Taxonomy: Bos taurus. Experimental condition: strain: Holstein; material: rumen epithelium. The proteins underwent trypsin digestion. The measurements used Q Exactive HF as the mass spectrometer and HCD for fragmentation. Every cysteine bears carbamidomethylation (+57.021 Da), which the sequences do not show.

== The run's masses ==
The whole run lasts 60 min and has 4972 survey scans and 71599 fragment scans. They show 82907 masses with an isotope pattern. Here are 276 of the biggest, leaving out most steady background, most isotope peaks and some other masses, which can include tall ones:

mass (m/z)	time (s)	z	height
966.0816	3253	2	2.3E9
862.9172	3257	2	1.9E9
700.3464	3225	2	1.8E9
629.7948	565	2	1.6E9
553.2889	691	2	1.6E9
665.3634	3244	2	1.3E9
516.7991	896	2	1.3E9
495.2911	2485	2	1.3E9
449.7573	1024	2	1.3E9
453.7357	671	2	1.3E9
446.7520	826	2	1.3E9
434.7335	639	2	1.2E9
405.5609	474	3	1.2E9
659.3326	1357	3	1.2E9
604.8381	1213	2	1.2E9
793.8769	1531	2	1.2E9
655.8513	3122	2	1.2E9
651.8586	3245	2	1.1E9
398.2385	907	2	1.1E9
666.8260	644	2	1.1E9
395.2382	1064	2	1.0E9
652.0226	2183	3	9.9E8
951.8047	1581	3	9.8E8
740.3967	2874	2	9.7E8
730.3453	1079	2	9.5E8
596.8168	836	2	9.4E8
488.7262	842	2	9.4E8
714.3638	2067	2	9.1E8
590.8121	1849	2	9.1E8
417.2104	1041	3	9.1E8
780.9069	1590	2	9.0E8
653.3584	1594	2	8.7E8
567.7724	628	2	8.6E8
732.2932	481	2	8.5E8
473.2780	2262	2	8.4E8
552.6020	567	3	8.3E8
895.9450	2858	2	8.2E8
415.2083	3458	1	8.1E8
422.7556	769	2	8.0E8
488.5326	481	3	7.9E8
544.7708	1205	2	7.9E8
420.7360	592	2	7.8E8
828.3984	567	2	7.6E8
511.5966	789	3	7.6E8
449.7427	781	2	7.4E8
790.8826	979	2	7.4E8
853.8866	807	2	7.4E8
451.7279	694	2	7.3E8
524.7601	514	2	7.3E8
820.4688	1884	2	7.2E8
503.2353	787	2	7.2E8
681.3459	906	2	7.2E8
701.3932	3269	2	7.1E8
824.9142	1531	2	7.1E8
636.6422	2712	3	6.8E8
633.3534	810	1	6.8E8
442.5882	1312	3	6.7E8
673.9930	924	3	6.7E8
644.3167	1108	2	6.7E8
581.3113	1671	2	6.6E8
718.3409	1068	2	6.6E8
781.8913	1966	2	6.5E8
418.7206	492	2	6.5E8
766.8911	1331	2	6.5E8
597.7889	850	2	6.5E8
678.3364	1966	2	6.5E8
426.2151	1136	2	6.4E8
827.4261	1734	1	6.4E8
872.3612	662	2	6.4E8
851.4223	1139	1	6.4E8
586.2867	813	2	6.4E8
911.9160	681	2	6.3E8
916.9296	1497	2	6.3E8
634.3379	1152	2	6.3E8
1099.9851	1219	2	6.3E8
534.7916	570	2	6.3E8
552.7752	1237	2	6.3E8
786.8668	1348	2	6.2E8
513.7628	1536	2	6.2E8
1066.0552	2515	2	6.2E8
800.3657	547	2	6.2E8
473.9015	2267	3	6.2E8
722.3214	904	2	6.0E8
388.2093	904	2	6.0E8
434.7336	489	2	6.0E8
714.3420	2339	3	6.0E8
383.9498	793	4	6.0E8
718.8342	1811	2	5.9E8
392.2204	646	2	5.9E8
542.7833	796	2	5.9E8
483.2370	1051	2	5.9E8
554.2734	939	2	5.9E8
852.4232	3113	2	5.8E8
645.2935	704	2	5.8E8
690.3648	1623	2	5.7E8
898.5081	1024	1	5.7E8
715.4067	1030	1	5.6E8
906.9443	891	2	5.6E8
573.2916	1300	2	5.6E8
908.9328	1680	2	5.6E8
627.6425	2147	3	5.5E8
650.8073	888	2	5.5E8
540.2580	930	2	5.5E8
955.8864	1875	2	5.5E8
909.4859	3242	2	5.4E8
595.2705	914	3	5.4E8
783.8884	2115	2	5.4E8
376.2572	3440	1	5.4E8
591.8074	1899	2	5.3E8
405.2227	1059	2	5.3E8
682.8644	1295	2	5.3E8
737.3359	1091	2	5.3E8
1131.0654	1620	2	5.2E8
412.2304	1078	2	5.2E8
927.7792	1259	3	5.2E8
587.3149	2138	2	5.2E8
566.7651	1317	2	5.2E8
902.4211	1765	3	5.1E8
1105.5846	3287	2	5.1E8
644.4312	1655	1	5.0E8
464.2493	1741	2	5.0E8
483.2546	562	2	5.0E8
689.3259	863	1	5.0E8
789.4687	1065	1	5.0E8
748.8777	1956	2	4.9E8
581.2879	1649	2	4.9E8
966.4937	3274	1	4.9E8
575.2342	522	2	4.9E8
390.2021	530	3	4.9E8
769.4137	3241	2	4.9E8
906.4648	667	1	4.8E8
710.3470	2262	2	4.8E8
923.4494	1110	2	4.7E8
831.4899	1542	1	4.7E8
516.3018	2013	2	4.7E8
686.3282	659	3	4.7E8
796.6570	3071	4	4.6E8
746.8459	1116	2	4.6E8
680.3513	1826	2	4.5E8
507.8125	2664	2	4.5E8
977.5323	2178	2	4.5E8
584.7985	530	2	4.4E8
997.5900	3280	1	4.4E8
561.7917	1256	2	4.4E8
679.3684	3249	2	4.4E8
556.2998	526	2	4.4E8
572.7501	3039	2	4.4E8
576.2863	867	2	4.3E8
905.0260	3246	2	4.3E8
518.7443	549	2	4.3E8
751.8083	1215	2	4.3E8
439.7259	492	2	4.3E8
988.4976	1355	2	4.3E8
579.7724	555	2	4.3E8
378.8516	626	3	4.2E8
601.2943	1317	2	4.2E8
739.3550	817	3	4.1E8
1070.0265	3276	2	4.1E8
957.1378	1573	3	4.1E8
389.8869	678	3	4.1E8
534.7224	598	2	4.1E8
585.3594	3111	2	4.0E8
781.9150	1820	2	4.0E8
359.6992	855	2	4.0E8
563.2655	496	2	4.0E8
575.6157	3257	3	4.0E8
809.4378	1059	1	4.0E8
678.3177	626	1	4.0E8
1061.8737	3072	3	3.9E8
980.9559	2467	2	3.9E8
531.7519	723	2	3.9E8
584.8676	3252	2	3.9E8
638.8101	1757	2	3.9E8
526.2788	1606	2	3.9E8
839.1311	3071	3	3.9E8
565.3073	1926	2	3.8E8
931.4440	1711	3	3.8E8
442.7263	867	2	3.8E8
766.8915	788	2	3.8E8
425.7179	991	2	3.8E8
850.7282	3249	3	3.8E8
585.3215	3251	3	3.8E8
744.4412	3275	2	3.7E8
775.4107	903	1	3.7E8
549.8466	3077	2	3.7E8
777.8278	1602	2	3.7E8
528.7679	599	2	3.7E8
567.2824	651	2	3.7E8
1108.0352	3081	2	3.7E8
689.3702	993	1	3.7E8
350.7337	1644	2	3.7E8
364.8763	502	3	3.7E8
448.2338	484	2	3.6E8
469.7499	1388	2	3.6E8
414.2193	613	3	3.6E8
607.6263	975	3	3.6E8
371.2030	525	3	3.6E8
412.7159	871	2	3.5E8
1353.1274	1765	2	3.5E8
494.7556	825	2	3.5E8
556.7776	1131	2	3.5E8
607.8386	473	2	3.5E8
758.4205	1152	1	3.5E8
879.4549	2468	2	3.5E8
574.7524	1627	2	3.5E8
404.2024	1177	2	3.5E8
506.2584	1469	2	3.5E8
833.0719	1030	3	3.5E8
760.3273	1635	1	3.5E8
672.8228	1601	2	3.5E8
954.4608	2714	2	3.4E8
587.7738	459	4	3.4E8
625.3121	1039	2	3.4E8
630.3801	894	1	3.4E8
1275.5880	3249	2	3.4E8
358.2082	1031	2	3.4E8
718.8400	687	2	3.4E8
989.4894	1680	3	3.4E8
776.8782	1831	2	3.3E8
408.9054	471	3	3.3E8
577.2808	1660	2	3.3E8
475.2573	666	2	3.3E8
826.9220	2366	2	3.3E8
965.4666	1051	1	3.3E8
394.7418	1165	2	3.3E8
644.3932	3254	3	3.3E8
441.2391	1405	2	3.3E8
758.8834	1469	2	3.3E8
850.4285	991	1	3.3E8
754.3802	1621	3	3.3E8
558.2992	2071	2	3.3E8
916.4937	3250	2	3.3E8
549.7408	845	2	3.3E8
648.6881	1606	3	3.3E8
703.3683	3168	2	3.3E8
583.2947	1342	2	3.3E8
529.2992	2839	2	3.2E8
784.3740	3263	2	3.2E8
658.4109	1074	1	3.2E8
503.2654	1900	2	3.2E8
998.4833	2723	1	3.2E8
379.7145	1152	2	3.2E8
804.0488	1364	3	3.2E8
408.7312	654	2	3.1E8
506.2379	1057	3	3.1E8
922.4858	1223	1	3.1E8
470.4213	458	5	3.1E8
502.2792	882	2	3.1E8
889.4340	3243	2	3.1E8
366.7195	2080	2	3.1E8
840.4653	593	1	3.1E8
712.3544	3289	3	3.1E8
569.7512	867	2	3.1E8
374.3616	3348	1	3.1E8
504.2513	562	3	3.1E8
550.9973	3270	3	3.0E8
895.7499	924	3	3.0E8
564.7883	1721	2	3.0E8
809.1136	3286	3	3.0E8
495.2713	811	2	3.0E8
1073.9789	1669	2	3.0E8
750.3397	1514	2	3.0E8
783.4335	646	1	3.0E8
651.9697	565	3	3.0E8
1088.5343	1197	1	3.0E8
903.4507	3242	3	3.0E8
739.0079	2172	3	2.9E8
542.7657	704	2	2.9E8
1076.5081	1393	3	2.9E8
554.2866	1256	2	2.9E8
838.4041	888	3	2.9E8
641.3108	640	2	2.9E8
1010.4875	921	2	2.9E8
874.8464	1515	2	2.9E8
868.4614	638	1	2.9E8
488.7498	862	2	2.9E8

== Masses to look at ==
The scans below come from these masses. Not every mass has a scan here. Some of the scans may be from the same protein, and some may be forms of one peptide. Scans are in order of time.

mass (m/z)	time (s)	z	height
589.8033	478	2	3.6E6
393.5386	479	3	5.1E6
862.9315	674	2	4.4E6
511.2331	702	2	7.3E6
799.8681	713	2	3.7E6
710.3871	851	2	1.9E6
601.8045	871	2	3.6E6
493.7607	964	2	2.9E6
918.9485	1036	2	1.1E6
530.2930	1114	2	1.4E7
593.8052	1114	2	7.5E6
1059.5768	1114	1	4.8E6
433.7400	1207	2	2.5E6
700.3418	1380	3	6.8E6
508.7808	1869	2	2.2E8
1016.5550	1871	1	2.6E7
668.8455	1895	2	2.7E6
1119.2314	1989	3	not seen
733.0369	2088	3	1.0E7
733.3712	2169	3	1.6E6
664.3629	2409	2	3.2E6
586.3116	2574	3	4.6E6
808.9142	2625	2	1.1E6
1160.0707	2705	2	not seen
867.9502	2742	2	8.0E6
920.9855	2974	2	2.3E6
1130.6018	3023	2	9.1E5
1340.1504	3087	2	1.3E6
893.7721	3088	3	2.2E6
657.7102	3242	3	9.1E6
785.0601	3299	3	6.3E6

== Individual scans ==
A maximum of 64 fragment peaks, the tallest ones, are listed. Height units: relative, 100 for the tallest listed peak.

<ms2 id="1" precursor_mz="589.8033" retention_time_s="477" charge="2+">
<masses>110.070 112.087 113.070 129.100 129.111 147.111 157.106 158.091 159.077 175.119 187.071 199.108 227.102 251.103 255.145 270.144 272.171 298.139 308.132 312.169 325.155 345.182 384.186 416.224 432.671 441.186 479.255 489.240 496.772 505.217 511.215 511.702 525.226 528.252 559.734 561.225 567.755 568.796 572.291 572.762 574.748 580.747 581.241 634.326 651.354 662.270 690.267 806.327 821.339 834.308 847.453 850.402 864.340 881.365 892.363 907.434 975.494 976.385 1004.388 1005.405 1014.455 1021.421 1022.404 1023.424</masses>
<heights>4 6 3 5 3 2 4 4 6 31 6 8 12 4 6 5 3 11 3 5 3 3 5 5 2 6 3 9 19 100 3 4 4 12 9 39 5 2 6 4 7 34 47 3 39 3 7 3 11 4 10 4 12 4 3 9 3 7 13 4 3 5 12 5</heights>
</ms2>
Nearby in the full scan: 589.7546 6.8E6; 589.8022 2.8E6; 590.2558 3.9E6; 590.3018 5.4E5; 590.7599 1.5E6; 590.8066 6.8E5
Likeliest peptide: GEQGRPGPAGPR
Chance of being right: 0.90
Protein: Collagen alpha-1(VII) chain (COL7A1, A0AAA9TK71)
Annotated peaks: {"immonium R-NH3": 112.087, "immonium R": 129.111, "y(1)-H2O": 157.106, "y(1)-NH3": 158.091, "a(2)": 159.077, "y(1)": 175.119, "b(2)": 187.071, "y(2)-NH3": 255.145, "y(2)": 272.171, "y(3)-NH3": 312.169, "y(10)^2": 496.772, "b(5)": 528.252, "y(7)-NH3": 634.326, "y(7)": 651.354, "y(9)-NH3": 847.453, "b(10)": 907.434}

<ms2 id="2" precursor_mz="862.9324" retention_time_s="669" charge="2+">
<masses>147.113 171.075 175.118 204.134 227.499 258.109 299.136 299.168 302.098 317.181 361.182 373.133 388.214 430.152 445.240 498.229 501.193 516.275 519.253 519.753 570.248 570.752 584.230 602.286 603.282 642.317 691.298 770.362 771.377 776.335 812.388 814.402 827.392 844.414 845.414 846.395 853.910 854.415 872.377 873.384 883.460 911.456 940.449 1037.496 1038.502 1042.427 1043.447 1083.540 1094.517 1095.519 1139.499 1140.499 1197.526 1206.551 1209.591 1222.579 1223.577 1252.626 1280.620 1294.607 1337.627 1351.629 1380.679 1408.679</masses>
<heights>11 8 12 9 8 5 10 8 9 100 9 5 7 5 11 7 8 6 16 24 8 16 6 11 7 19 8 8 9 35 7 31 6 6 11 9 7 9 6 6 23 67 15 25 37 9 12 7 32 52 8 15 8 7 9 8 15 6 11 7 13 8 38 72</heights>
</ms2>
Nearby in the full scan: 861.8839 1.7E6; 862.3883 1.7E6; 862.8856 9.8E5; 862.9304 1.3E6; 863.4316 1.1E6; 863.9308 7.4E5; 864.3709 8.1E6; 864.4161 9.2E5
Likeliest peptide: RGELGEP[+15.9949]GVP[+15.9949]GQAGAP[+15.9949]GK
Chance of being right: 0.75
Competing matches: none of these (0.25)
Protein: Collagen alpha-1(VII) chain (COL7A1, A0AAA9TK71), if the peptide is right
Annotated peaks: {"y(1)": 147.113, "y(2)": 204.134, "int. P[+15.9949]GQ": 299.136, "y(3)": 317.181, "y(4)": 388.214, "y(5)": 445.240, "int. P[+15.9949]GQAGA": 498.229, "y(6)": 516.275, "b(6)": 642.317, "b(8)": 812.388, "y(9)": 814.402, "precursor-NH3^2": 854.415, "a(9)": 883.460, "b(9)": 911.456, "y(12)": 1083.540, "b(12)": 1209.591, "a(13)": 1252.626, "b(13)": 1280.620, "a(15)": 1380.679, "b(15)": 1408.679}

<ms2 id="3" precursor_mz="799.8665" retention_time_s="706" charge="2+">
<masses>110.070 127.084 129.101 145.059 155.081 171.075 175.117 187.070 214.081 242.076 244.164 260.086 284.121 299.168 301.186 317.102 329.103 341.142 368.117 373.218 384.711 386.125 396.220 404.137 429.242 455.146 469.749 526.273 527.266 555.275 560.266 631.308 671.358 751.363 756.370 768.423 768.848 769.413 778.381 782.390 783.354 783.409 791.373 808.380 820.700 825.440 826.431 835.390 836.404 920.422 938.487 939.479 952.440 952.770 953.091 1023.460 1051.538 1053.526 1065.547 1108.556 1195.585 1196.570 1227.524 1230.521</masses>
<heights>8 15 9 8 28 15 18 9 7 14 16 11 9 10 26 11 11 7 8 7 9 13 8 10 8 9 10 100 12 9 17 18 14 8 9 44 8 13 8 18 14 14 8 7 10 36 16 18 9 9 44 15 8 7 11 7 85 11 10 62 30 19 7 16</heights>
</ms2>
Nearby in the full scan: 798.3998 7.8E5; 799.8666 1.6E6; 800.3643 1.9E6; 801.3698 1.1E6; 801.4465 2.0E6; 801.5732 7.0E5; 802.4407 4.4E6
Likeliest peptide: GSDGSSGP[+15.9949]P[+15.9949]GPP[+15.9949]GSIGPK
Chance of being right: 0.75
Competing matches: none of these (0.25)
Protein: Collagen alpha-1(VII) chain (COL7A1, A0AAA9TK71), if the peptide is right
Annotated peaks: {"int. GP-CO": 127.084, "y(1)-H2O": 129.101, "b(2)": 145.059, "int. GP": 155.081, "int. GP[+15.9949]": 171.075, "b(3)-H2O": 242.076, "y(2)": 244.164, "b(3)": 260.086, "int. GP[+15.9949]P[+15.9949]": 284.121, "y(3)": 301.186, "b(4)": 317.102, "int. GP[+15.9949]P[+15.9949]G": 341.142, "b(5)-H2O": 386.125, "b(5)": 404.137, "y(10)^2": 469.749, "y(11)^2": 526.273, "y(8)": 768.423, "y(9)": 825.440, "y(10)": 938.487, "y(11)": 1051.538, "y(12)": 1108.556, "y(13)": 1195.585}

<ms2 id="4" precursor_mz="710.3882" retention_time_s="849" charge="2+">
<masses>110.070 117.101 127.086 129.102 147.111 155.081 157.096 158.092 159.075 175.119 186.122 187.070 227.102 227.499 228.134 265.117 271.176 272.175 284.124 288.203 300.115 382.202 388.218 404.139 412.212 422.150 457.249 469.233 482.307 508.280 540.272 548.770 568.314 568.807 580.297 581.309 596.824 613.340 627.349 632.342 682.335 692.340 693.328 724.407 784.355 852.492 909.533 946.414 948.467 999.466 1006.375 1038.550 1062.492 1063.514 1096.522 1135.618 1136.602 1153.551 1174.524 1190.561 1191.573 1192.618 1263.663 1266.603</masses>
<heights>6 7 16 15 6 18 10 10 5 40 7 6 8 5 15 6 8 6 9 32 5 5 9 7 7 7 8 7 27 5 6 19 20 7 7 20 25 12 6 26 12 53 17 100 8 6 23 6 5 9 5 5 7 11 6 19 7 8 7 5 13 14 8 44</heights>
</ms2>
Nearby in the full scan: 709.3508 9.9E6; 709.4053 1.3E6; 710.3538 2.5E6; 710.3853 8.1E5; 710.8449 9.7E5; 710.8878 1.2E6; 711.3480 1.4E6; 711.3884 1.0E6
Likeliest peptide: GVAGPEGKPGLQGPR
Chance of being right: 0.99
Protein: Collagen alpha-1(VII) chain (COL7A1, A0AAA9TK71)
Annotated peaks: {"a(2)": 129.102, "b(2)": 157.096, "y(1)-NH3": 158.092, "y(1)": 175.119, "b(3)": 228.134, "y(2)": 272.175, "int. GPE": 284.124, "b(5)": 382.202, "y(4)": 457.249, "y(11)^2": 568.314, "y(12)^2": 596.824, "y(6)": 627.349, "y(13)^2": 632.342, "y(7)": 724.407, "y(8)": 852.492, "y(9)": 909.533, "y(10)": 1038.550, "y(11)": 1135.618, "y(13)": 1263.663}

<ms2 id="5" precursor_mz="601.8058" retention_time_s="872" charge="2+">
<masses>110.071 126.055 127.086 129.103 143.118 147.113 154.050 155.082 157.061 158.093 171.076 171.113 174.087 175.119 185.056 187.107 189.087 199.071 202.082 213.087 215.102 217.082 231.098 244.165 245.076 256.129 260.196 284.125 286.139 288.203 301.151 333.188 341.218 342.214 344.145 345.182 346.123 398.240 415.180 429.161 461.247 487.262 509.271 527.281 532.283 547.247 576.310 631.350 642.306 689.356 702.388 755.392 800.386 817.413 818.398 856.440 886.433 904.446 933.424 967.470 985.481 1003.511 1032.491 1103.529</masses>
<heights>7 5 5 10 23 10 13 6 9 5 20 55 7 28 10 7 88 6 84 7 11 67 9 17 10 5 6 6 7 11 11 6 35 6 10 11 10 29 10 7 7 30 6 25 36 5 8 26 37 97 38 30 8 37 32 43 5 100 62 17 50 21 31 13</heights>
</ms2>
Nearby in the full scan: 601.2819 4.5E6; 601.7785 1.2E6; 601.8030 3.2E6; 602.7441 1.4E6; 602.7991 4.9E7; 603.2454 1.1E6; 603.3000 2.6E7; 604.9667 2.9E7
Likeliest peptide: VAVDEP[+15.9949]GSGLSR
Chance of being right: 0.90
Protein: Collagen alpha-1(VII) chain (COL7A1, A0AAA9TK71)
Annotated peaks: {"a(2)": 143.118, "y(1)-NH3": 158.093, "b(2)": 171.113, "y(1)": 175.119, "int. GSG": 202.082, "int. AVD": 286.139, "int. VDE": 344.145, "y(7)^2": 345.182, "int. AVDE": 415.180, "y(6)": 576.310, "y(7)": 689.356, "y(8)-H2O": 800.386, "y(8)": 818.398, "y(9)": 933.424, "y(10)": 1032.491, "y(11)": 1103.529}

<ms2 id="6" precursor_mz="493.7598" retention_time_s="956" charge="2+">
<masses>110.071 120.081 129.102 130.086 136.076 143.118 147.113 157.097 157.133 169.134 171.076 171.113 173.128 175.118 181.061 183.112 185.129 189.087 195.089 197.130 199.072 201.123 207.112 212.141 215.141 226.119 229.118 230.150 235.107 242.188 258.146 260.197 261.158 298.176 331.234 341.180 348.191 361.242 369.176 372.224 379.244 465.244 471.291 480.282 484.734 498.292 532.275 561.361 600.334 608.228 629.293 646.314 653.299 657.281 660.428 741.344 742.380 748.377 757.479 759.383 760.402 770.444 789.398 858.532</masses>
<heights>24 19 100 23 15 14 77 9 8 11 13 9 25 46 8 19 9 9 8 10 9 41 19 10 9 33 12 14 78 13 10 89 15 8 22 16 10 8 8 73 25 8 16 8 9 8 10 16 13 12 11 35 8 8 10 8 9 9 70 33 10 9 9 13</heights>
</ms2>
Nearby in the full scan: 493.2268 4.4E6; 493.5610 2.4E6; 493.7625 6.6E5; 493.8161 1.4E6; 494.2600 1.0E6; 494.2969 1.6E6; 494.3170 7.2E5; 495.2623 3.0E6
Likeliest peptide: ESGLEVPQK
Chance of being right: 0.99
Protein: Collagen alpha-1(VII) chain (COL7A1, A0AAA9TK71)
Annotated peaks: {"y(1)-H2O": 129.102, "y(1)-NH3": 130.086, "y(1)": 147.113, "a(2)": 189.087, "b(2)-H2O": 199.072, "y(2)-NH3": 258.146, "b(4)-H2O": 369.176, "y(3)": 372.224, "y(4)": 471.291, "y(5)": 600.334, "y(7)": 770.444}

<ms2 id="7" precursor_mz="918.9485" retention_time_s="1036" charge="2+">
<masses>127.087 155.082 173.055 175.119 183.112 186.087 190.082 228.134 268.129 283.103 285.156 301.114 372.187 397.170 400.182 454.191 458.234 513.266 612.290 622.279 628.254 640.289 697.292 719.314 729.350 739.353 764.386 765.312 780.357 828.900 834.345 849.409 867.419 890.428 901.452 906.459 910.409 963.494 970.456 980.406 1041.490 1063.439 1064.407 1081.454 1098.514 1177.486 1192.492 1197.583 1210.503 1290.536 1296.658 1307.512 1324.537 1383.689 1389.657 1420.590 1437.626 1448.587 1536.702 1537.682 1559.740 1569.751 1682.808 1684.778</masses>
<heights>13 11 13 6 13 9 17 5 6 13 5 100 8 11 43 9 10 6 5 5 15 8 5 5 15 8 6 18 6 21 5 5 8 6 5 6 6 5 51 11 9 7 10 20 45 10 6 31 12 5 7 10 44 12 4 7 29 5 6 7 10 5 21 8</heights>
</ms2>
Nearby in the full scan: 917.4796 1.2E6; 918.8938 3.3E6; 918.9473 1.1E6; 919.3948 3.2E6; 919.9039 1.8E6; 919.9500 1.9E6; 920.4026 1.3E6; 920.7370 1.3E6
Likeliest peptide: GPP[+15.9949]GESVVGAP[+15.9949]GAP[+15.9949]GTPGER
Chance of being right: 0.40
Competing matches: none of these (0.60)
Protein: Collagen alpha-1(VII) chain (COL7A1, A0AAA9TK71), if the peptide is right
Annotated peaks: {"a(2)": 127.087, "b(2)": 155.082, "y(1)": 175.119, "int. VGA": 228.134, "b(3)": 268.129, "int. PP[+15.9949]GE": 397.170, "b(5)": 454.191, "y(4)": 458.234, "b(7)-H2O": 622.279, "b(7)": 640.289, "y(7)": 729.350, "b(8)": 739.353, "b(10)-H2O": 849.409, "b(10)": 867.419, "y(19)^2": 890.428, "precursor-NH3^2": 910.409, "y(10)": 970.456, "y(11)": 1041.490, "y(12)": 1098.514, "y(13)": 1197.583, "y(14)": 1296.658, "y(15)": 1383.689, "y(17)": 1569.751, "y(18)": 1682.808}

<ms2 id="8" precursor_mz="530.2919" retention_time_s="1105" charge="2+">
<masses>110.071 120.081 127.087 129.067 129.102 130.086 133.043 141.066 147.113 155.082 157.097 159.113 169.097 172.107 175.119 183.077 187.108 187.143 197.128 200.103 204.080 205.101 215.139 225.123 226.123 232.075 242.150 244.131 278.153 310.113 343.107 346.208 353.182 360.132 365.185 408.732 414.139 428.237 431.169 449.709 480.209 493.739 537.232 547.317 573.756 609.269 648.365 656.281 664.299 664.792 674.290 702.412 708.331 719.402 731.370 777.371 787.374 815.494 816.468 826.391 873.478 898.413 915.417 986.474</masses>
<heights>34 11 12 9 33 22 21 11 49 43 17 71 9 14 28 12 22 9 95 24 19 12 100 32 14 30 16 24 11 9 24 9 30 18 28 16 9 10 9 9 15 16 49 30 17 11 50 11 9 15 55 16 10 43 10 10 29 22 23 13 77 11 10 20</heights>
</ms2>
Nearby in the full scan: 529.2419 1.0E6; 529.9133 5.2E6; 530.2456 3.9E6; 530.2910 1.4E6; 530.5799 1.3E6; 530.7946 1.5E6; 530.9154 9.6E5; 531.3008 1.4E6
Likeliest peptide: SVGPATSLTAR
Chance of being right: 0.99
Protein: Collagen alpha-1(VII) chain (COL7A1, A0AAA9TK71)
Annotated peaks: {"a(2)": 159.113, "b(2)-H2O": 169.097, "y(1)": 175.119, "b(2)": 187.108, "b(3)-H2O": 226.123, "b(3)": 244.131, "y(8)^2": 408.732, "y(9)-H2O^2": 428.237, "y(5)": 547.317, "y(6)": 648.365, "y(7)": 719.402, "y(8)": 816.468, "y(9)": 873.478}

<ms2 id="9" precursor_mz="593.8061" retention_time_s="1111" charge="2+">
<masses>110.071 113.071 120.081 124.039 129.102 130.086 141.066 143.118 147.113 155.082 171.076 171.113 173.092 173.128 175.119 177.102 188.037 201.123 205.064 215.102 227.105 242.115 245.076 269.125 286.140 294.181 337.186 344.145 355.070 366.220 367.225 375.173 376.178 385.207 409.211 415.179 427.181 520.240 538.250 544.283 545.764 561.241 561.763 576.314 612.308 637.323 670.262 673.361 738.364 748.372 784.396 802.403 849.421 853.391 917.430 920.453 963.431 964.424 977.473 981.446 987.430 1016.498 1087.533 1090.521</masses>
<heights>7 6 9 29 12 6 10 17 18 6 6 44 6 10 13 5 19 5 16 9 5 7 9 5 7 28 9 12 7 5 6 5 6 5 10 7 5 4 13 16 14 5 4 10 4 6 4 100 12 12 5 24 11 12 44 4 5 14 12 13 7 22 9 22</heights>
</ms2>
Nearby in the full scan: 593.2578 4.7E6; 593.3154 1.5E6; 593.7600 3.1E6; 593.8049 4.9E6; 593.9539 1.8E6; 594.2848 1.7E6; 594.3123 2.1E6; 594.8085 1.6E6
Compared with scan 5, the neutral mass is about 16.00 Da lighter. Recurring here: scan 5's b(2), y(1) and y(6). Moved by the same mass, divided by the ion's charge: scan 5's y(7) to 673.361, y(7)^2 to 337.186, y(8) to 802.403, y(9) to 917.430, y(10) to 1016.498.
Likeliest peptide: VAVDEPGSGLSR
Chance of being right: 0.99
Protein: Collagen alpha-1(VII) chain (COL7A1, A0AAA9TK71)
Annotated peaks: {"a(2)": 143.118, "b(2)": 171.113, "y(1)": 175.119, "int. PGS": 242.115, "int. AVD": 286.140, "y(7)^2": 337.186, "int. VDE": 344.145, "b(4)": 385.207, "int. AVDE": 415.179, "y(6)": 576.314, "y(7)": 673.361, "y(8)-H2O": 784.396, "y(8)": 802.403, "y(9)": 917.430, "y(10)": 1016.498, "y(11)": 1087.533}

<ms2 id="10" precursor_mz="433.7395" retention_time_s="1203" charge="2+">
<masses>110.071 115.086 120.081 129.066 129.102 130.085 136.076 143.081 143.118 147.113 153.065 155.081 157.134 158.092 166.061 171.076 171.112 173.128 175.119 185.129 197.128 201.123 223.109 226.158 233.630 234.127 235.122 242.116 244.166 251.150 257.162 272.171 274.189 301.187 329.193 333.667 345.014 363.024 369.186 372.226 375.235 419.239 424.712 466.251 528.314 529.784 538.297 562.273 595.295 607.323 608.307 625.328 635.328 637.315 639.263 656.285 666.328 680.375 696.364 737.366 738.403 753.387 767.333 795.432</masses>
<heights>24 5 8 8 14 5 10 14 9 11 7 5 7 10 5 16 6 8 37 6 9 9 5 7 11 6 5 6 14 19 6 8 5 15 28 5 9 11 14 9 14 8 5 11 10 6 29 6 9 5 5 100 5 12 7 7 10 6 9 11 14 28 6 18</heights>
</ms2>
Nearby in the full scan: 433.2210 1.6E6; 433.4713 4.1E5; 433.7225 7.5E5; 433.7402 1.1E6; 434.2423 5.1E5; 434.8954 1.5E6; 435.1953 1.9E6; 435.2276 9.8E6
Likeliest peptide: AGLSYTVR
Chance of being right: 0.99
Protein: Collagen alpha-1(VII) chain (COL7A1, A0AAA9TK71)
Annotated peaks: {"b(2)": 129.066, "immonium Y": 136.076, "y(1)-NH3": 158.092, "y(1)": 175.119, "y(2)-NH3": 257.162, "y(2)": 274.189, "y(3)": 375.235, "y(4)": 538.297, "y(5)-H2O": 607.323, "y(5)-NH3": 608.307, "y(5)": 625.328, "y(6)": 738.403, "y(7)": 795.432}

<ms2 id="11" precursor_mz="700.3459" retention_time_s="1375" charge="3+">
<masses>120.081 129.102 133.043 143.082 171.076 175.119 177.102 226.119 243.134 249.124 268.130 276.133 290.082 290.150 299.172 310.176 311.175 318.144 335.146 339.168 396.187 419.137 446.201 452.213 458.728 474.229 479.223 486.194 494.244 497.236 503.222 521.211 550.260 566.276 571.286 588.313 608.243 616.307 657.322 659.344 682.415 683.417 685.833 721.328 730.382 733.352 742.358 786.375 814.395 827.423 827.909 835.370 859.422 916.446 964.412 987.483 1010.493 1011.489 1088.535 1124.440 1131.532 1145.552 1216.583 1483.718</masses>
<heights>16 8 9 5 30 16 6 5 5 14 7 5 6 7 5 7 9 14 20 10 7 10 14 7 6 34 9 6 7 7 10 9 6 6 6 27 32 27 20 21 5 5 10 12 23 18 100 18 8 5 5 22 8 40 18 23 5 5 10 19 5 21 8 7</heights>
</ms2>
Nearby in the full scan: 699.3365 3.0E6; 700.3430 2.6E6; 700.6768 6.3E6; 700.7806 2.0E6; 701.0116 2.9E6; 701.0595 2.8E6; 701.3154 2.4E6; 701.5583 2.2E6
Likeliest peptide: GLM[+15.9949]GPKGEPGAAGIPGEPGSPGK with a sodium ion in place of a proton (+21.982 Da); the site is not settled
Chance of being right: 0.35
Competing matches: none of these (0.65)
Protein: Collagen alpha-1(VII) chain (COL7A1, A0AAA9TK71), if the peptide is right
Annotated peaks: {"y(1)-H2O": 129.102, "a(3)": 290.150, "b(3)": 318.144, "b(11)-H2O^2": 497.236, "y(13)-H2O^2": 571.286, "y(15)^2": 657.322, "b(8)": 786.375, "y(18)^2": 814.395, "b(18)^2": 827.909, "b(11)": 1011.489, "y(12)": 1088.535, "y(14)": 1216.583}

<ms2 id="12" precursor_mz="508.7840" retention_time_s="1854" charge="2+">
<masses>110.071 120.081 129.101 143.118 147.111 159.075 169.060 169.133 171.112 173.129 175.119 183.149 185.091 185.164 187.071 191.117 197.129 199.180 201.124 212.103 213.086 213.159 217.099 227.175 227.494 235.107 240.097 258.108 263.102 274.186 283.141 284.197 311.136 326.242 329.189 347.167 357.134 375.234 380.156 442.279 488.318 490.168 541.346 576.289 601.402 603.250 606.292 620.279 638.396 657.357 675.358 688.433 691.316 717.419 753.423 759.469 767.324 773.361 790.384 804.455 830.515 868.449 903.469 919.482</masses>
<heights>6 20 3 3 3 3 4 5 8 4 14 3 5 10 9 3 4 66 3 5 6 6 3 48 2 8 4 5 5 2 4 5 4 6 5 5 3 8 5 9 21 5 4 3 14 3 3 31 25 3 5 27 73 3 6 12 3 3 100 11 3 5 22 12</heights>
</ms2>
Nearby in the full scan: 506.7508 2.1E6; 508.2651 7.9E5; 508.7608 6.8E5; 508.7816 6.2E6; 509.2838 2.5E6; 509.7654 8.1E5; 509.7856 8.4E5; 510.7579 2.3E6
Likeliest peptide: EGAASILTVR
Chance of being right: 0.90
Protein: Collagen alpha-1(VII) chain (COL7A1, A0AAA9TK71)
Annotated peaks: {"a(2)": 159.075, "b(2)-H2O": 169.060, "y(1)": 175.119, "b(2)": 187.071, "b(3)-H2O": 240.097, "b(3)": 258.108, "y(2)": 274.186, "b(4)-H2O": 311.136, "y(3)": 375.234, "y(4)": 488.318, "y(5)": 601.402, "y(6)": 688.433, "y(7)": 759.469, "y(8)": 830.515}
Probably mixed in: FDDPVLGPR, 2+, precursor 508.26. Ions: b(2) 263.102, y(4) 442.279, y(5) 541.346, y(6) 638.396, y(7) 753.423, y(8) 868.449

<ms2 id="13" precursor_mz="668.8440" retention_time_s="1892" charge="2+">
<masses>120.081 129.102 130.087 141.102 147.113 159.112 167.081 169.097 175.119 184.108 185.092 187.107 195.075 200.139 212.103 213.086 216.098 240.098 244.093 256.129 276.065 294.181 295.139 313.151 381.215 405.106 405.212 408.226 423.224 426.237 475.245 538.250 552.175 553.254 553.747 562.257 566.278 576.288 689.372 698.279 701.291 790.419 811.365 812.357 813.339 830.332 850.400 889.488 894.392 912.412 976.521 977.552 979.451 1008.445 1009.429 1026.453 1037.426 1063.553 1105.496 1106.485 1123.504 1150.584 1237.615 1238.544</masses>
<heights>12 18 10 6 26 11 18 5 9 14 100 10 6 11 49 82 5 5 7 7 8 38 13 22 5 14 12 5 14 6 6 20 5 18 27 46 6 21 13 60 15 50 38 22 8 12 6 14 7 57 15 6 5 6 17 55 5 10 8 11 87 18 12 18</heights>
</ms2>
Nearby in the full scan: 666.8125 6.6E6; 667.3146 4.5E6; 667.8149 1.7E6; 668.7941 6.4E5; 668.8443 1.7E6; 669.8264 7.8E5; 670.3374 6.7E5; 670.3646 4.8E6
Likeliest peptide: VSSSSVTITWNR
Chance of being right: 0.99
Protein: Collagen alpha-1(VII) chain (COL7A1, A0AAA9TK71)
Annotated peaks: {"a(2)": 159.112, "b(2)-H2O": 169.097, "y(1)": 175.119, "b(2)": 187.107, "b(3)-H2O": 256.129, "y(3)": 475.245, "y(4)": 576.288, "y(5)": 689.372, "y(6)": 790.419, "y(7)": 889.488, "y(8)": 976.521, "y(9)": 1063.553, "y(10)": 1150.584, "y(11)": 1237.615}

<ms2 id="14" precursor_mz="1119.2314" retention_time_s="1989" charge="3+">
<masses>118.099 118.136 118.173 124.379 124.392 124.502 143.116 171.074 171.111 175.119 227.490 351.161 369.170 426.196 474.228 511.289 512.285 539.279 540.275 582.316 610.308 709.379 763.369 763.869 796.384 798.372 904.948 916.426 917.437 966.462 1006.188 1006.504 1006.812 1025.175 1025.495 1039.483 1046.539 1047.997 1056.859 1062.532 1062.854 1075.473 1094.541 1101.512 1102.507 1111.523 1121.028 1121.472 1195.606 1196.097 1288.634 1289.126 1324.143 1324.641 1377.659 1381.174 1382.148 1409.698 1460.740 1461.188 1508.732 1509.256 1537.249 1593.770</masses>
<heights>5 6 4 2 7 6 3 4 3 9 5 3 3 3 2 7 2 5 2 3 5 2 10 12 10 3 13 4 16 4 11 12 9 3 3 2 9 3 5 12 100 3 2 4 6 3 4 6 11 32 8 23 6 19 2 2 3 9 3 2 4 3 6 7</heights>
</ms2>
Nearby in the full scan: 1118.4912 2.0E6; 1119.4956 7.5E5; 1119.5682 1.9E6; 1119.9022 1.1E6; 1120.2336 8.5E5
Likeliest peptide: GLP[+15.9949]GPTGLAGEP[+15.9949]GKP[+15.9949]GIP[+15.9949]GLP[+15.9949]GPAGSVGEAGRP[+15.9949]GER
Chance of being right: 0.35
Competing matches: none of these (0.65)
Protein: Collagen alpha-1(VII) chain (COL7A1, A0AAA9TK71), if the peptide is right
Annotated peaks: {"a(2)": 143.116, "b(2)": 171.111, "y(1)": 175.119, "y(4)": 474.228, "a(6)": 511.289, "b(6)": 539.279, "b(8)": 709.379, "y(16)^2": 763.369, "y(16)^2 isotope": 763.869, "y(19)^2": 904.948, "y(10)-H2O": 1025.495, "y(22)^2": 1046.539, "y(34)^3": 1062.532, "y(25)^2": 1195.606, "y(27)^2": 1288.634, "y(27)^2 isotope": 1289.126, "y(28)^2": 1324.143, "y(28)^2 isotope": 1324.641, "y(16)-NH3": 1508.732}

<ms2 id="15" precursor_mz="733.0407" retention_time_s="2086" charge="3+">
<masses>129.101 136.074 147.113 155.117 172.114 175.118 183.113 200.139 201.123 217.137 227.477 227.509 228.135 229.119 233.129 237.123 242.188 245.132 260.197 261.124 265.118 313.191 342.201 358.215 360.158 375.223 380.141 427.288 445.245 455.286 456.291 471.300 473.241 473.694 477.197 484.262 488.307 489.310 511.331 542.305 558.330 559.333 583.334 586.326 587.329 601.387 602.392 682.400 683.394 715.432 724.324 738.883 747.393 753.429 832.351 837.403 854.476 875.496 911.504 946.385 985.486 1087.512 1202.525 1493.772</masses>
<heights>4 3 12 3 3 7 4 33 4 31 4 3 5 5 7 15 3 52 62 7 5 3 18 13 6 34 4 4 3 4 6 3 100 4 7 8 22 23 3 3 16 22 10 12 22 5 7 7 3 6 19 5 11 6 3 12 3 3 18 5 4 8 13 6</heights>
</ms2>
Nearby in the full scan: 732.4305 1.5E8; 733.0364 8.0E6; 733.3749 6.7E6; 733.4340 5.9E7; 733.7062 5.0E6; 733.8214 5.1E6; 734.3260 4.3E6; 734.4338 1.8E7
Likeliest peptide: NIPYTDPSGNNLGTAVVTAHR
Chance of being right: 0.90
Protein: Collagen alpha-1(VII) chain (COL7A1, A0AAA9TK71)
Annotated peaks: {"immonium Y": 136.074, "y(1)": 175.118, "a(2)": 200.139, "b(2)": 228.135, "y(4)": 484.262, "y(5)": 583.334, "y(6)": 682.400, "y(15)-NH3^2": 738.883, "y(15)^2": 747.393, "y(7)": 753.429, "y(8)": 854.476, "y(9)": 911.504, "y(19)^2": 985.486, "y(15)": 1493.772}
Probably mixed in: TYDSYLGDDYVR, 2+, precursor 733.83. Ions: b(2) 265.118, b(3) 380.141, y(6) 724.324, y(7) 837.403, y(10) 1202.525

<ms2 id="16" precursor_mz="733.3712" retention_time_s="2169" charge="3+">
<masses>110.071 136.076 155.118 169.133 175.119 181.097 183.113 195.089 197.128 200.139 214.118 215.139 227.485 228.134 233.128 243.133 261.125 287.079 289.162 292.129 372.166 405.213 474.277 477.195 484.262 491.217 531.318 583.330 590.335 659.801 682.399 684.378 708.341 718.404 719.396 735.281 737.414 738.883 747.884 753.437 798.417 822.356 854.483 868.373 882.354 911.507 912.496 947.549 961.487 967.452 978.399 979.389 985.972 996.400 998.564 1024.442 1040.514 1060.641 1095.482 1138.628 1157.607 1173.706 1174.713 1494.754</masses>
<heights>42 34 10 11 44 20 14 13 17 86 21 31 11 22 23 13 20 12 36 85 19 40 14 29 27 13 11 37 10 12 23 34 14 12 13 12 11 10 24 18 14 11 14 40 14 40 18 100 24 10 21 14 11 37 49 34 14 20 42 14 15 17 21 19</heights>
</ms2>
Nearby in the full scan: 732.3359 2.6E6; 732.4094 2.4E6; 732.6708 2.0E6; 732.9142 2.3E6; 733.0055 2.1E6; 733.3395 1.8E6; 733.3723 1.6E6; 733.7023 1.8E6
Relative to scan 15, this peptide measures about 0.99 Da heavier. Shared peaks include scan 15's b(2), y(1), y(4), y(5), y(6), y(7), y(8) and y(9). Moved by the same mass, divided by the ion's charge: that scan's y(15) to 1494.754, y(15)^2 to 747.884, y(19)^2 to 985.972.
Likeliest peptide: NIPYTDPSGN[+0.9840]NLGTAVVTAHR
Chance of being right: 0.85
Competing matches: none of these (0.15)
Protein: Collagen alpha-1(VII) chain (COL7A1, A0AAA9TK71)
Annotated peaks: {"immonium H": 110.071, "immonium Y": 136.076, "y(1)": 175.119, "a(2)": 200.139, "b(2)": 228.134, "int. PYTD": 477.195, "y(4)": 484.262, "y(5)": 583.330, "y(6)": 682.399, "y(15)-H2O^2": 738.883, "y(15)^2": 747.884, "y(7)": 753.437, "y(8)": 854.483, "y(9)": 911.507, "y(19)^2": 985.972, "y(11)": 1138.628, "y(15)": 1494.754}

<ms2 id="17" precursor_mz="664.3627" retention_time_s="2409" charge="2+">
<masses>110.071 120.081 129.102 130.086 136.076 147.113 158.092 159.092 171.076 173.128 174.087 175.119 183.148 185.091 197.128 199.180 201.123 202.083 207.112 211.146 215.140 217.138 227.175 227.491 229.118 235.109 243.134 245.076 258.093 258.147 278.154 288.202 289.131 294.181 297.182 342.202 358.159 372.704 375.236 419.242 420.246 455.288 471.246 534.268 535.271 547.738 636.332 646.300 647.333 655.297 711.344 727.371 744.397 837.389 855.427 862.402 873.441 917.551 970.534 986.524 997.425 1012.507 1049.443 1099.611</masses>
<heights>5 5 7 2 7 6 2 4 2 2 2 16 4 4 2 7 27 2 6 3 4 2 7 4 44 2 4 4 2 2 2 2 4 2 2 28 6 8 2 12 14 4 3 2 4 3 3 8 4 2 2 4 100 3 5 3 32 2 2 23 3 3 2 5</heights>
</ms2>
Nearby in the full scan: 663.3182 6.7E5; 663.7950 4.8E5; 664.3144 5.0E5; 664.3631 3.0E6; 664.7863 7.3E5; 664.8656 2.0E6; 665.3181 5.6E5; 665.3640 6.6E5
Likeliest peptide: DLLLEPGSQSLR
Chance of being right: 0.99
Protein: Collagen alpha-1(VII) chain (COL7A1, A0AAA9TK71)
Annotated peaks: {"y(1)-NH3": 158.092, "y(1)": 175.119, "int. LL-CO": 199.180, "a(2)": 201.123, "int. LE-CO": 215.140, "int. LL": 227.175, "b(2)": 229.118, "int. LE": 243.134, "y(2)": 288.202, "b(3)": 342.202, "y(7)^2": 372.704, "y(3)": 375.236, "b(4)": 455.288, "y(7)-NH3": 727.371, "y(7)": 744.397, "y(8)-H2O": 855.427, "y(8)": 873.441, "y(9)": 986.524, "y(10)": 1099.611}

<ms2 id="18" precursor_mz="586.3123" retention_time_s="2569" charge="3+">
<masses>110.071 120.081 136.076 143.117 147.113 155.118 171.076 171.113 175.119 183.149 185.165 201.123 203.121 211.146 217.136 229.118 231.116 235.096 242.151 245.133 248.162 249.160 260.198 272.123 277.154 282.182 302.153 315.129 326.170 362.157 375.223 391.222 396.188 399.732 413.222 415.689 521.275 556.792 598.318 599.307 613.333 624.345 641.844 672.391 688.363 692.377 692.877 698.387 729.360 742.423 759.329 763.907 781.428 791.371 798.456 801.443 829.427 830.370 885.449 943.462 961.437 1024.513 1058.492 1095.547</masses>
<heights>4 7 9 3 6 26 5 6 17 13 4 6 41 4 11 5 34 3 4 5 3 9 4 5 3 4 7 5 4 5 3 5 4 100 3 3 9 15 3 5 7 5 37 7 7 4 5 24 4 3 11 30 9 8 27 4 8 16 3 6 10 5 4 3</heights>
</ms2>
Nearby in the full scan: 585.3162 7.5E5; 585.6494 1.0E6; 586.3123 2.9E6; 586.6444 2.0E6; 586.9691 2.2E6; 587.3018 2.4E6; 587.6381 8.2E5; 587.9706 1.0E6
Likeliest peptide: VMMLGLAGADPEQLRR
Chance of being right: 0.99
Protein: Collagen alpha-1(VII) chain (COL7A1, A0AAA9TK71)
Annotated peaks: {"int. LG-CO": 143.117, "int. LG": 171.113, "y(1)": 175.119, "a(2)": 203.121, "int. ML-CO": 217.136, "b(2)": 231.116, "int. QL": 242.151, "int. ML": 245.133, "int. MLG": 302.153, "int. AGAD": 315.129, "b(3)": 362.157, "y(6)-NH3^2": 391.222, "y(6)^2": 399.732, "y(9)^2": 521.275, "y(10)^2": 556.792, "y(11)^2": 613.333, "int. PEQLR": 624.345, "y(12)^2": 641.844, "y(13)^2": 698.387, "y(14)^2": 763.907, "y(6)-NH3": 781.428, "y(6)": 798.456, "y(15)^2": 829.427, "y(9)-NH3": 1024.513, "y(10)-NH3": 1095.547}

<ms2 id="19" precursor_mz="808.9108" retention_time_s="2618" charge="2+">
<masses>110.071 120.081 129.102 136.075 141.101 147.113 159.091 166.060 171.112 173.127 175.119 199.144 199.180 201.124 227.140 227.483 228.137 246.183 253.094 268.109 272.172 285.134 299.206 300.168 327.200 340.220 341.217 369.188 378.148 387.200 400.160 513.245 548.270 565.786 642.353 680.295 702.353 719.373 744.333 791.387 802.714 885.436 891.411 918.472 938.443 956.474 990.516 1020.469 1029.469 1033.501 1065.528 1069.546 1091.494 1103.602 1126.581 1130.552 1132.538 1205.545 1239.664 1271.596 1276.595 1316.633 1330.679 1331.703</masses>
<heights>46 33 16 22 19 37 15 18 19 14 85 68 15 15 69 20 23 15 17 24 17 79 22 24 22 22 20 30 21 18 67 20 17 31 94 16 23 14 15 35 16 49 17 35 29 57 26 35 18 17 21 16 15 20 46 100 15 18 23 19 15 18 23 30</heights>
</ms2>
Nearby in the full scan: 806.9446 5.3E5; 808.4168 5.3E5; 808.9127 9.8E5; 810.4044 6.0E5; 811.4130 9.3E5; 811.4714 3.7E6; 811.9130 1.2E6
Likeliest peptide: VMM[+15.9949]LGLAGADPEQLR
Chance of being right: 0.80
Competing matches: VM[+15.9949]MLGLAGADPEQLR (0.20)
Protein: Collagen alpha-1(VII) chain (COL7A1, A0AAA9TK71)
Annotated peaks (first sequence): {"y(1)": 175.119, "b(3)": 378.148, "y(5)": 642.353, "y(8)": 885.436, "y(9)": 956.474, "y(10)": 1069.546, "y(11)": 1126.581, "y(12)": 1239.664}

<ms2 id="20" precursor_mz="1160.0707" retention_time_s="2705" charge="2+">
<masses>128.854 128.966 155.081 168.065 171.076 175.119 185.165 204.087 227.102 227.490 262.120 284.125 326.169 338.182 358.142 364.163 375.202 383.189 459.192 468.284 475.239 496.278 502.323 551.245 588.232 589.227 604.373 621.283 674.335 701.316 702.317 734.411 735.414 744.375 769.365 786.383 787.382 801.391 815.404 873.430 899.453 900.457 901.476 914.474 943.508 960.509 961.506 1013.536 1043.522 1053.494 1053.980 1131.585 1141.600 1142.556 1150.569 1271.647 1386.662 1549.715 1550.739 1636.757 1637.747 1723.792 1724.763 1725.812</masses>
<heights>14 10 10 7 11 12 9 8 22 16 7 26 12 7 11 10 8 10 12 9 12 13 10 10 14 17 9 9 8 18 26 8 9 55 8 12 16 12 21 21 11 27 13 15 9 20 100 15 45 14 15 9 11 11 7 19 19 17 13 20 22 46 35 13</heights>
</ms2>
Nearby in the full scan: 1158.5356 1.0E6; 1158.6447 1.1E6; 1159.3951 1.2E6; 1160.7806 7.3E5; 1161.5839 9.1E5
Likeliest peptide: VLGPEVSSYDLDGLEPATHYR as its M+1 isotope
Chance of being right: 0.99
Protein: Collagen alpha-1(VII) chain (COL7A1, A0AAA9TK71)
Annotated peaks: {"y(1)": 175.119, "a(2)": 185.165, "int. GPE": 284.125, "int. PEV": 326.169, "y(2)": 338.182, "int. GPEV": 383.189, "a(5)": 468.284, "y(3)": 475.239, "b(5)": 496.278, "y(6)": 744.375, "y(7)": 873.430, "b(9)-H2O": 914.474, "y(9)": 1043.522, "y(19)^2": 1053.494, "b(11)-H2O": 1142.556, "precursor-H2O^2": 1150.569, "y(11)": 1271.647, "y(12)": 1386.662, "y(13)": 1549.715, "y(14)": 1636.757, "y(14) isotope": 1637.747, "y(15)": 1723.792}

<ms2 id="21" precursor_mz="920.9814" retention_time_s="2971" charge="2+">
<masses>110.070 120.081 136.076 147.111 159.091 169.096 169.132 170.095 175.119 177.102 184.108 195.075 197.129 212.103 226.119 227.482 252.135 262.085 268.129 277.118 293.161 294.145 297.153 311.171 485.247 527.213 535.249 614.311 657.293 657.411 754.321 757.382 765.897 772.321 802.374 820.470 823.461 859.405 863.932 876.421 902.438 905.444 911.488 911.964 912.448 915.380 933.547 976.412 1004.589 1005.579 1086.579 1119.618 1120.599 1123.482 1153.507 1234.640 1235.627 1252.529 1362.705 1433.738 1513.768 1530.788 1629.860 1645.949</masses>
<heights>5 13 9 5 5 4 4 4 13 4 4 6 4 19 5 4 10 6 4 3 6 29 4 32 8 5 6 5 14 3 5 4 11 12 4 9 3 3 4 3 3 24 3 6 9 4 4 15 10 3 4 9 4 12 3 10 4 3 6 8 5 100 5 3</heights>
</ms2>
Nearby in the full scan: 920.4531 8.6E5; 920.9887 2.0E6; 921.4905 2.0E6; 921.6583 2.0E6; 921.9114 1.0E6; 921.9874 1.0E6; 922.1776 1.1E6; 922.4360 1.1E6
Likeliest peptide: NPVPAQDDALYQQLLR
Chance of being right: 0.99
Protein: Chloride intracellular channel protein 3 (CLIC3, A6QL90)
Annotated peaks: {"immonium Y": 136.076, "int. PA": 169.096, "int. PV-CO": 169.132, "y(1)": 175.119, "a(2)": 184.108, "b(2)-NH3": 195.075, "int. PV": 197.129, "b(2)": 212.103, "b(3)-H2O": 293.161, "b(3)-NH3": 294.145, "int. PAQ": 297.153, "b(3)": 311.171, "int. PAQDD": 527.213, "y(5)": 657.411, "y(13)-NH3^2": 757.382, "y(13)^2": 765.897, "y(6)": 820.470, "precursor-H2O^2": 911.964, "y(7)": 933.547, "y(8)": 1004.589, "y(9)": 1119.618, "y(10)": 1234.640, "y(11)": 1362.705, "y(12)": 1433.738, "y(13)-NH3": 1513.768, "y(13)": 1530.788, "y(14)": 1629.860}

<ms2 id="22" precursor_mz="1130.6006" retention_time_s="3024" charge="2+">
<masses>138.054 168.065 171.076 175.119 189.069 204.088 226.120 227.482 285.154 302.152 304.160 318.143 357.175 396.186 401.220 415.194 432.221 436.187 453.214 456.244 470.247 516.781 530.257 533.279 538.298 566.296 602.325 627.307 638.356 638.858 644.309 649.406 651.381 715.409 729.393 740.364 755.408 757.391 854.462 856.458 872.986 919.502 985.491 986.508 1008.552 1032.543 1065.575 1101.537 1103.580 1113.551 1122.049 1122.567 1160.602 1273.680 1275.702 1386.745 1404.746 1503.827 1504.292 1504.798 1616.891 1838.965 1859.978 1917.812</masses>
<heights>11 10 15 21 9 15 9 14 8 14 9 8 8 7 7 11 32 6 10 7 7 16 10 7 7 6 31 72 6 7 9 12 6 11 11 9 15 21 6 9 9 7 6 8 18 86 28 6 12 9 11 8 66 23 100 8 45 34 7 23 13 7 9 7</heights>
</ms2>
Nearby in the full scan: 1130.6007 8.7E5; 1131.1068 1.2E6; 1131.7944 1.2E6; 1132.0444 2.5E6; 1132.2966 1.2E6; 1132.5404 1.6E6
Likeliest peptide: MGLVDQLVEPLGPGVKPPEER
Chance of being right: 0.99
Protein: Trifunctional enzyme subunit alpha, mitochondrial (HADHA, Q3SZ00)
Annotated peaks: {"y(1)": 175.119, "b(2)": 189.069, "b(3)": 302.152, "y(2)": 304.160, "int. DQL": 357.175, "b(4)": 401.220, "y(3)-H2O": 415.194, "int. LVDQ": 456.244, "y(4)": 530.257, "y(10)^2": 533.279, "y(5)": 627.307, "y(12)^2": 638.356, "y(12)^2 isotope": 638.858, "b(6)": 644.309, "a(7)": 729.393, "b(7)-NH3": 740.364, "y(6)": 755.408, "b(7)": 757.391, "y(7)": 854.462, "b(8)": 856.458, "y(16)^2": 872.986, "b(9)": 985.491, "y(9)": 1008.552, "y(10)": 1065.575, "y(12)": 1275.702, "y(13)-H2O": 1386.745, "y(13)": 1404.746, "y(14)": 1503.827, "y(15)": 1616.891, "y(17)": 1859.978}

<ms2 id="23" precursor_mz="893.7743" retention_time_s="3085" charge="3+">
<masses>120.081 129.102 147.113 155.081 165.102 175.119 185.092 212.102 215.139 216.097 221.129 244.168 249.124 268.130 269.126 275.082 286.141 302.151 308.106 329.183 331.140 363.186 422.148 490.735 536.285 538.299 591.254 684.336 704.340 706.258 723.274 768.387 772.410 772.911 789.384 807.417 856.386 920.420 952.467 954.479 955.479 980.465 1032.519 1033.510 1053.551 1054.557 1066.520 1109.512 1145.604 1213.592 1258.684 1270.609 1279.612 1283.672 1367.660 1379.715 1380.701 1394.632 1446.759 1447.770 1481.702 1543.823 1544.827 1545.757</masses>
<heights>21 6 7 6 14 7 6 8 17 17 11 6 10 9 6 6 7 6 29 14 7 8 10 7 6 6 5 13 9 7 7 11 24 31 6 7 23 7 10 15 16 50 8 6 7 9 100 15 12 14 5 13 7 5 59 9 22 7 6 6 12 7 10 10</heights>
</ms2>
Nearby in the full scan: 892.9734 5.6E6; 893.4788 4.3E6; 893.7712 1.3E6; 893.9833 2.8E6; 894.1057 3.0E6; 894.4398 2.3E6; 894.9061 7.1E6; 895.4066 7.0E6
Likeliest peptide: SQLVSGEATVAELDGLEPDTEYTVR
Chance of being right: 0.90
Protein: Collagen alpha-1(VII) chain (COL7A1, A0AAA9TK71)
Annotated peaks: {"y(1)": 175.119, "b(2)": 216.097, "int. LDG": 286.141, "b(3)": 329.183, "y(8)^2": 490.735, "y(4)": 538.299, "y(6)": 768.387, "y(17)^2": 954.479, "b(10)-NH3": 955.479, "y(8)": 980.465, "y(9)": 1109.512, "y(11)": 1279.612, "y(12)": 1394.632}

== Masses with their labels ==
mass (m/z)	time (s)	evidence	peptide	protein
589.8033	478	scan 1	GEQGRPGPAGPR	COL7A1
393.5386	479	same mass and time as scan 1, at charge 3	GEQGRPGPAGPR	COL7A1
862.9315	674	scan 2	RGELGEP[+15.9949]GVP[+15.9949]GQAGAP[+15.9949]GK (uncertain)	COL7A1, if the peptide is right
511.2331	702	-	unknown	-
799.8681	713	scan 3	GSDGSSGP[+15.9949]P[+15.9949]GPP[+15.9949]GSIGPK (uncertain)	COL7A1, if the peptide is right
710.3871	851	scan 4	GVAGPEGKPGLQGPR	COL7A1
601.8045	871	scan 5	VAVDEP[+15.9949]GSGLSR	COL7A1
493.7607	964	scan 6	ESGLEVPQK	COL7A1
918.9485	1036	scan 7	GPP[+15.9949]GESVVGAP[+15.9949]GAP[+15.9949]GTPGER (only a guess)	COL7A1, if the peptide is right
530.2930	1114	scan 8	SVGPATSLTAR	COL7A1
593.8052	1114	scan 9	VAVDEPGSGLSR	COL7A1
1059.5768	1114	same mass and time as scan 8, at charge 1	SVGPATSLTAR	COL7A1
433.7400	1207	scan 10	AGLSYTVR	COL7A1
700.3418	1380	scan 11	GLM[+15.9949]GPKGEPGAAGIPGEPGSPGK with a sodium ion in place of a proton (+21.982 Da); the site is not settled (only a guess)	COL7A1, if the peptide is right
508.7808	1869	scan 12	EGAASILTVR	COL7A1
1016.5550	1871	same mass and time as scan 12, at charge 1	EGAASILTVR	COL7A1
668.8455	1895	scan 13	VSSSSVTITWNR	COL7A1
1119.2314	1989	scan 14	GLP[+15.9949]GPTGLAGEP[+15.9949]GKP[+15.9949]GIP[+15.9949]GLP[+15.9949]GPAGSVGEAGRP[+15.9949]GER (only a guess)	COL7A1, if the peptide is right
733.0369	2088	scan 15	NIPYTDPSGNNLGTAVVTAHR	COL7A1
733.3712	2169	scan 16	NIPYTDPSGN[+0.9840]NLGTAVVTAHR	COL7A1
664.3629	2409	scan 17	DLLLEPGSQSLR	COL7A1
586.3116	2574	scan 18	VMMLGLAGADPEQLRR	COL7A1
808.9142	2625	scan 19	VMM[+15.9949]LGLAGADPEQLR (site uncertain)	COL7A1
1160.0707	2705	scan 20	VLGPEVSSYDLDGLEPATHYR as its M+1 isotope	COL7A1
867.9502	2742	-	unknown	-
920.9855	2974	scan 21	NPVPAQDDALYQQLLR	CLIC3
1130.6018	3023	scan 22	MGLVDQLVEPLGPGVKPPEER	HADHA
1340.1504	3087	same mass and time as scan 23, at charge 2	SQLVSGEATVAELDGLEPDTEYTVR	COL7A1
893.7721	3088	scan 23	SQLVSGEATVAELDGLEPDTEYTVR	COL7A1
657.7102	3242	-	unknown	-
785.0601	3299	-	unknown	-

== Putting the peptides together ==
- Scans 1, 4, 5, 6, 8, 9, 10, 12, 13, 15, 16, 17, 18, 19, 20 and 23: 14 peptides of Collagen alpha-1(VII) chain (COL7A1, A0AAA9TK71). These scans cover residues 237-248, 401-411, 450-458, 564-571, 580-589, 694-705, 725-749, 908-928, 1120-1140, 1184-1199, 2081-2092, 2146-2160 and 2753-2764 of its 2930 residues. Scans 2, 3, 7, 11 and 14 may belong here too.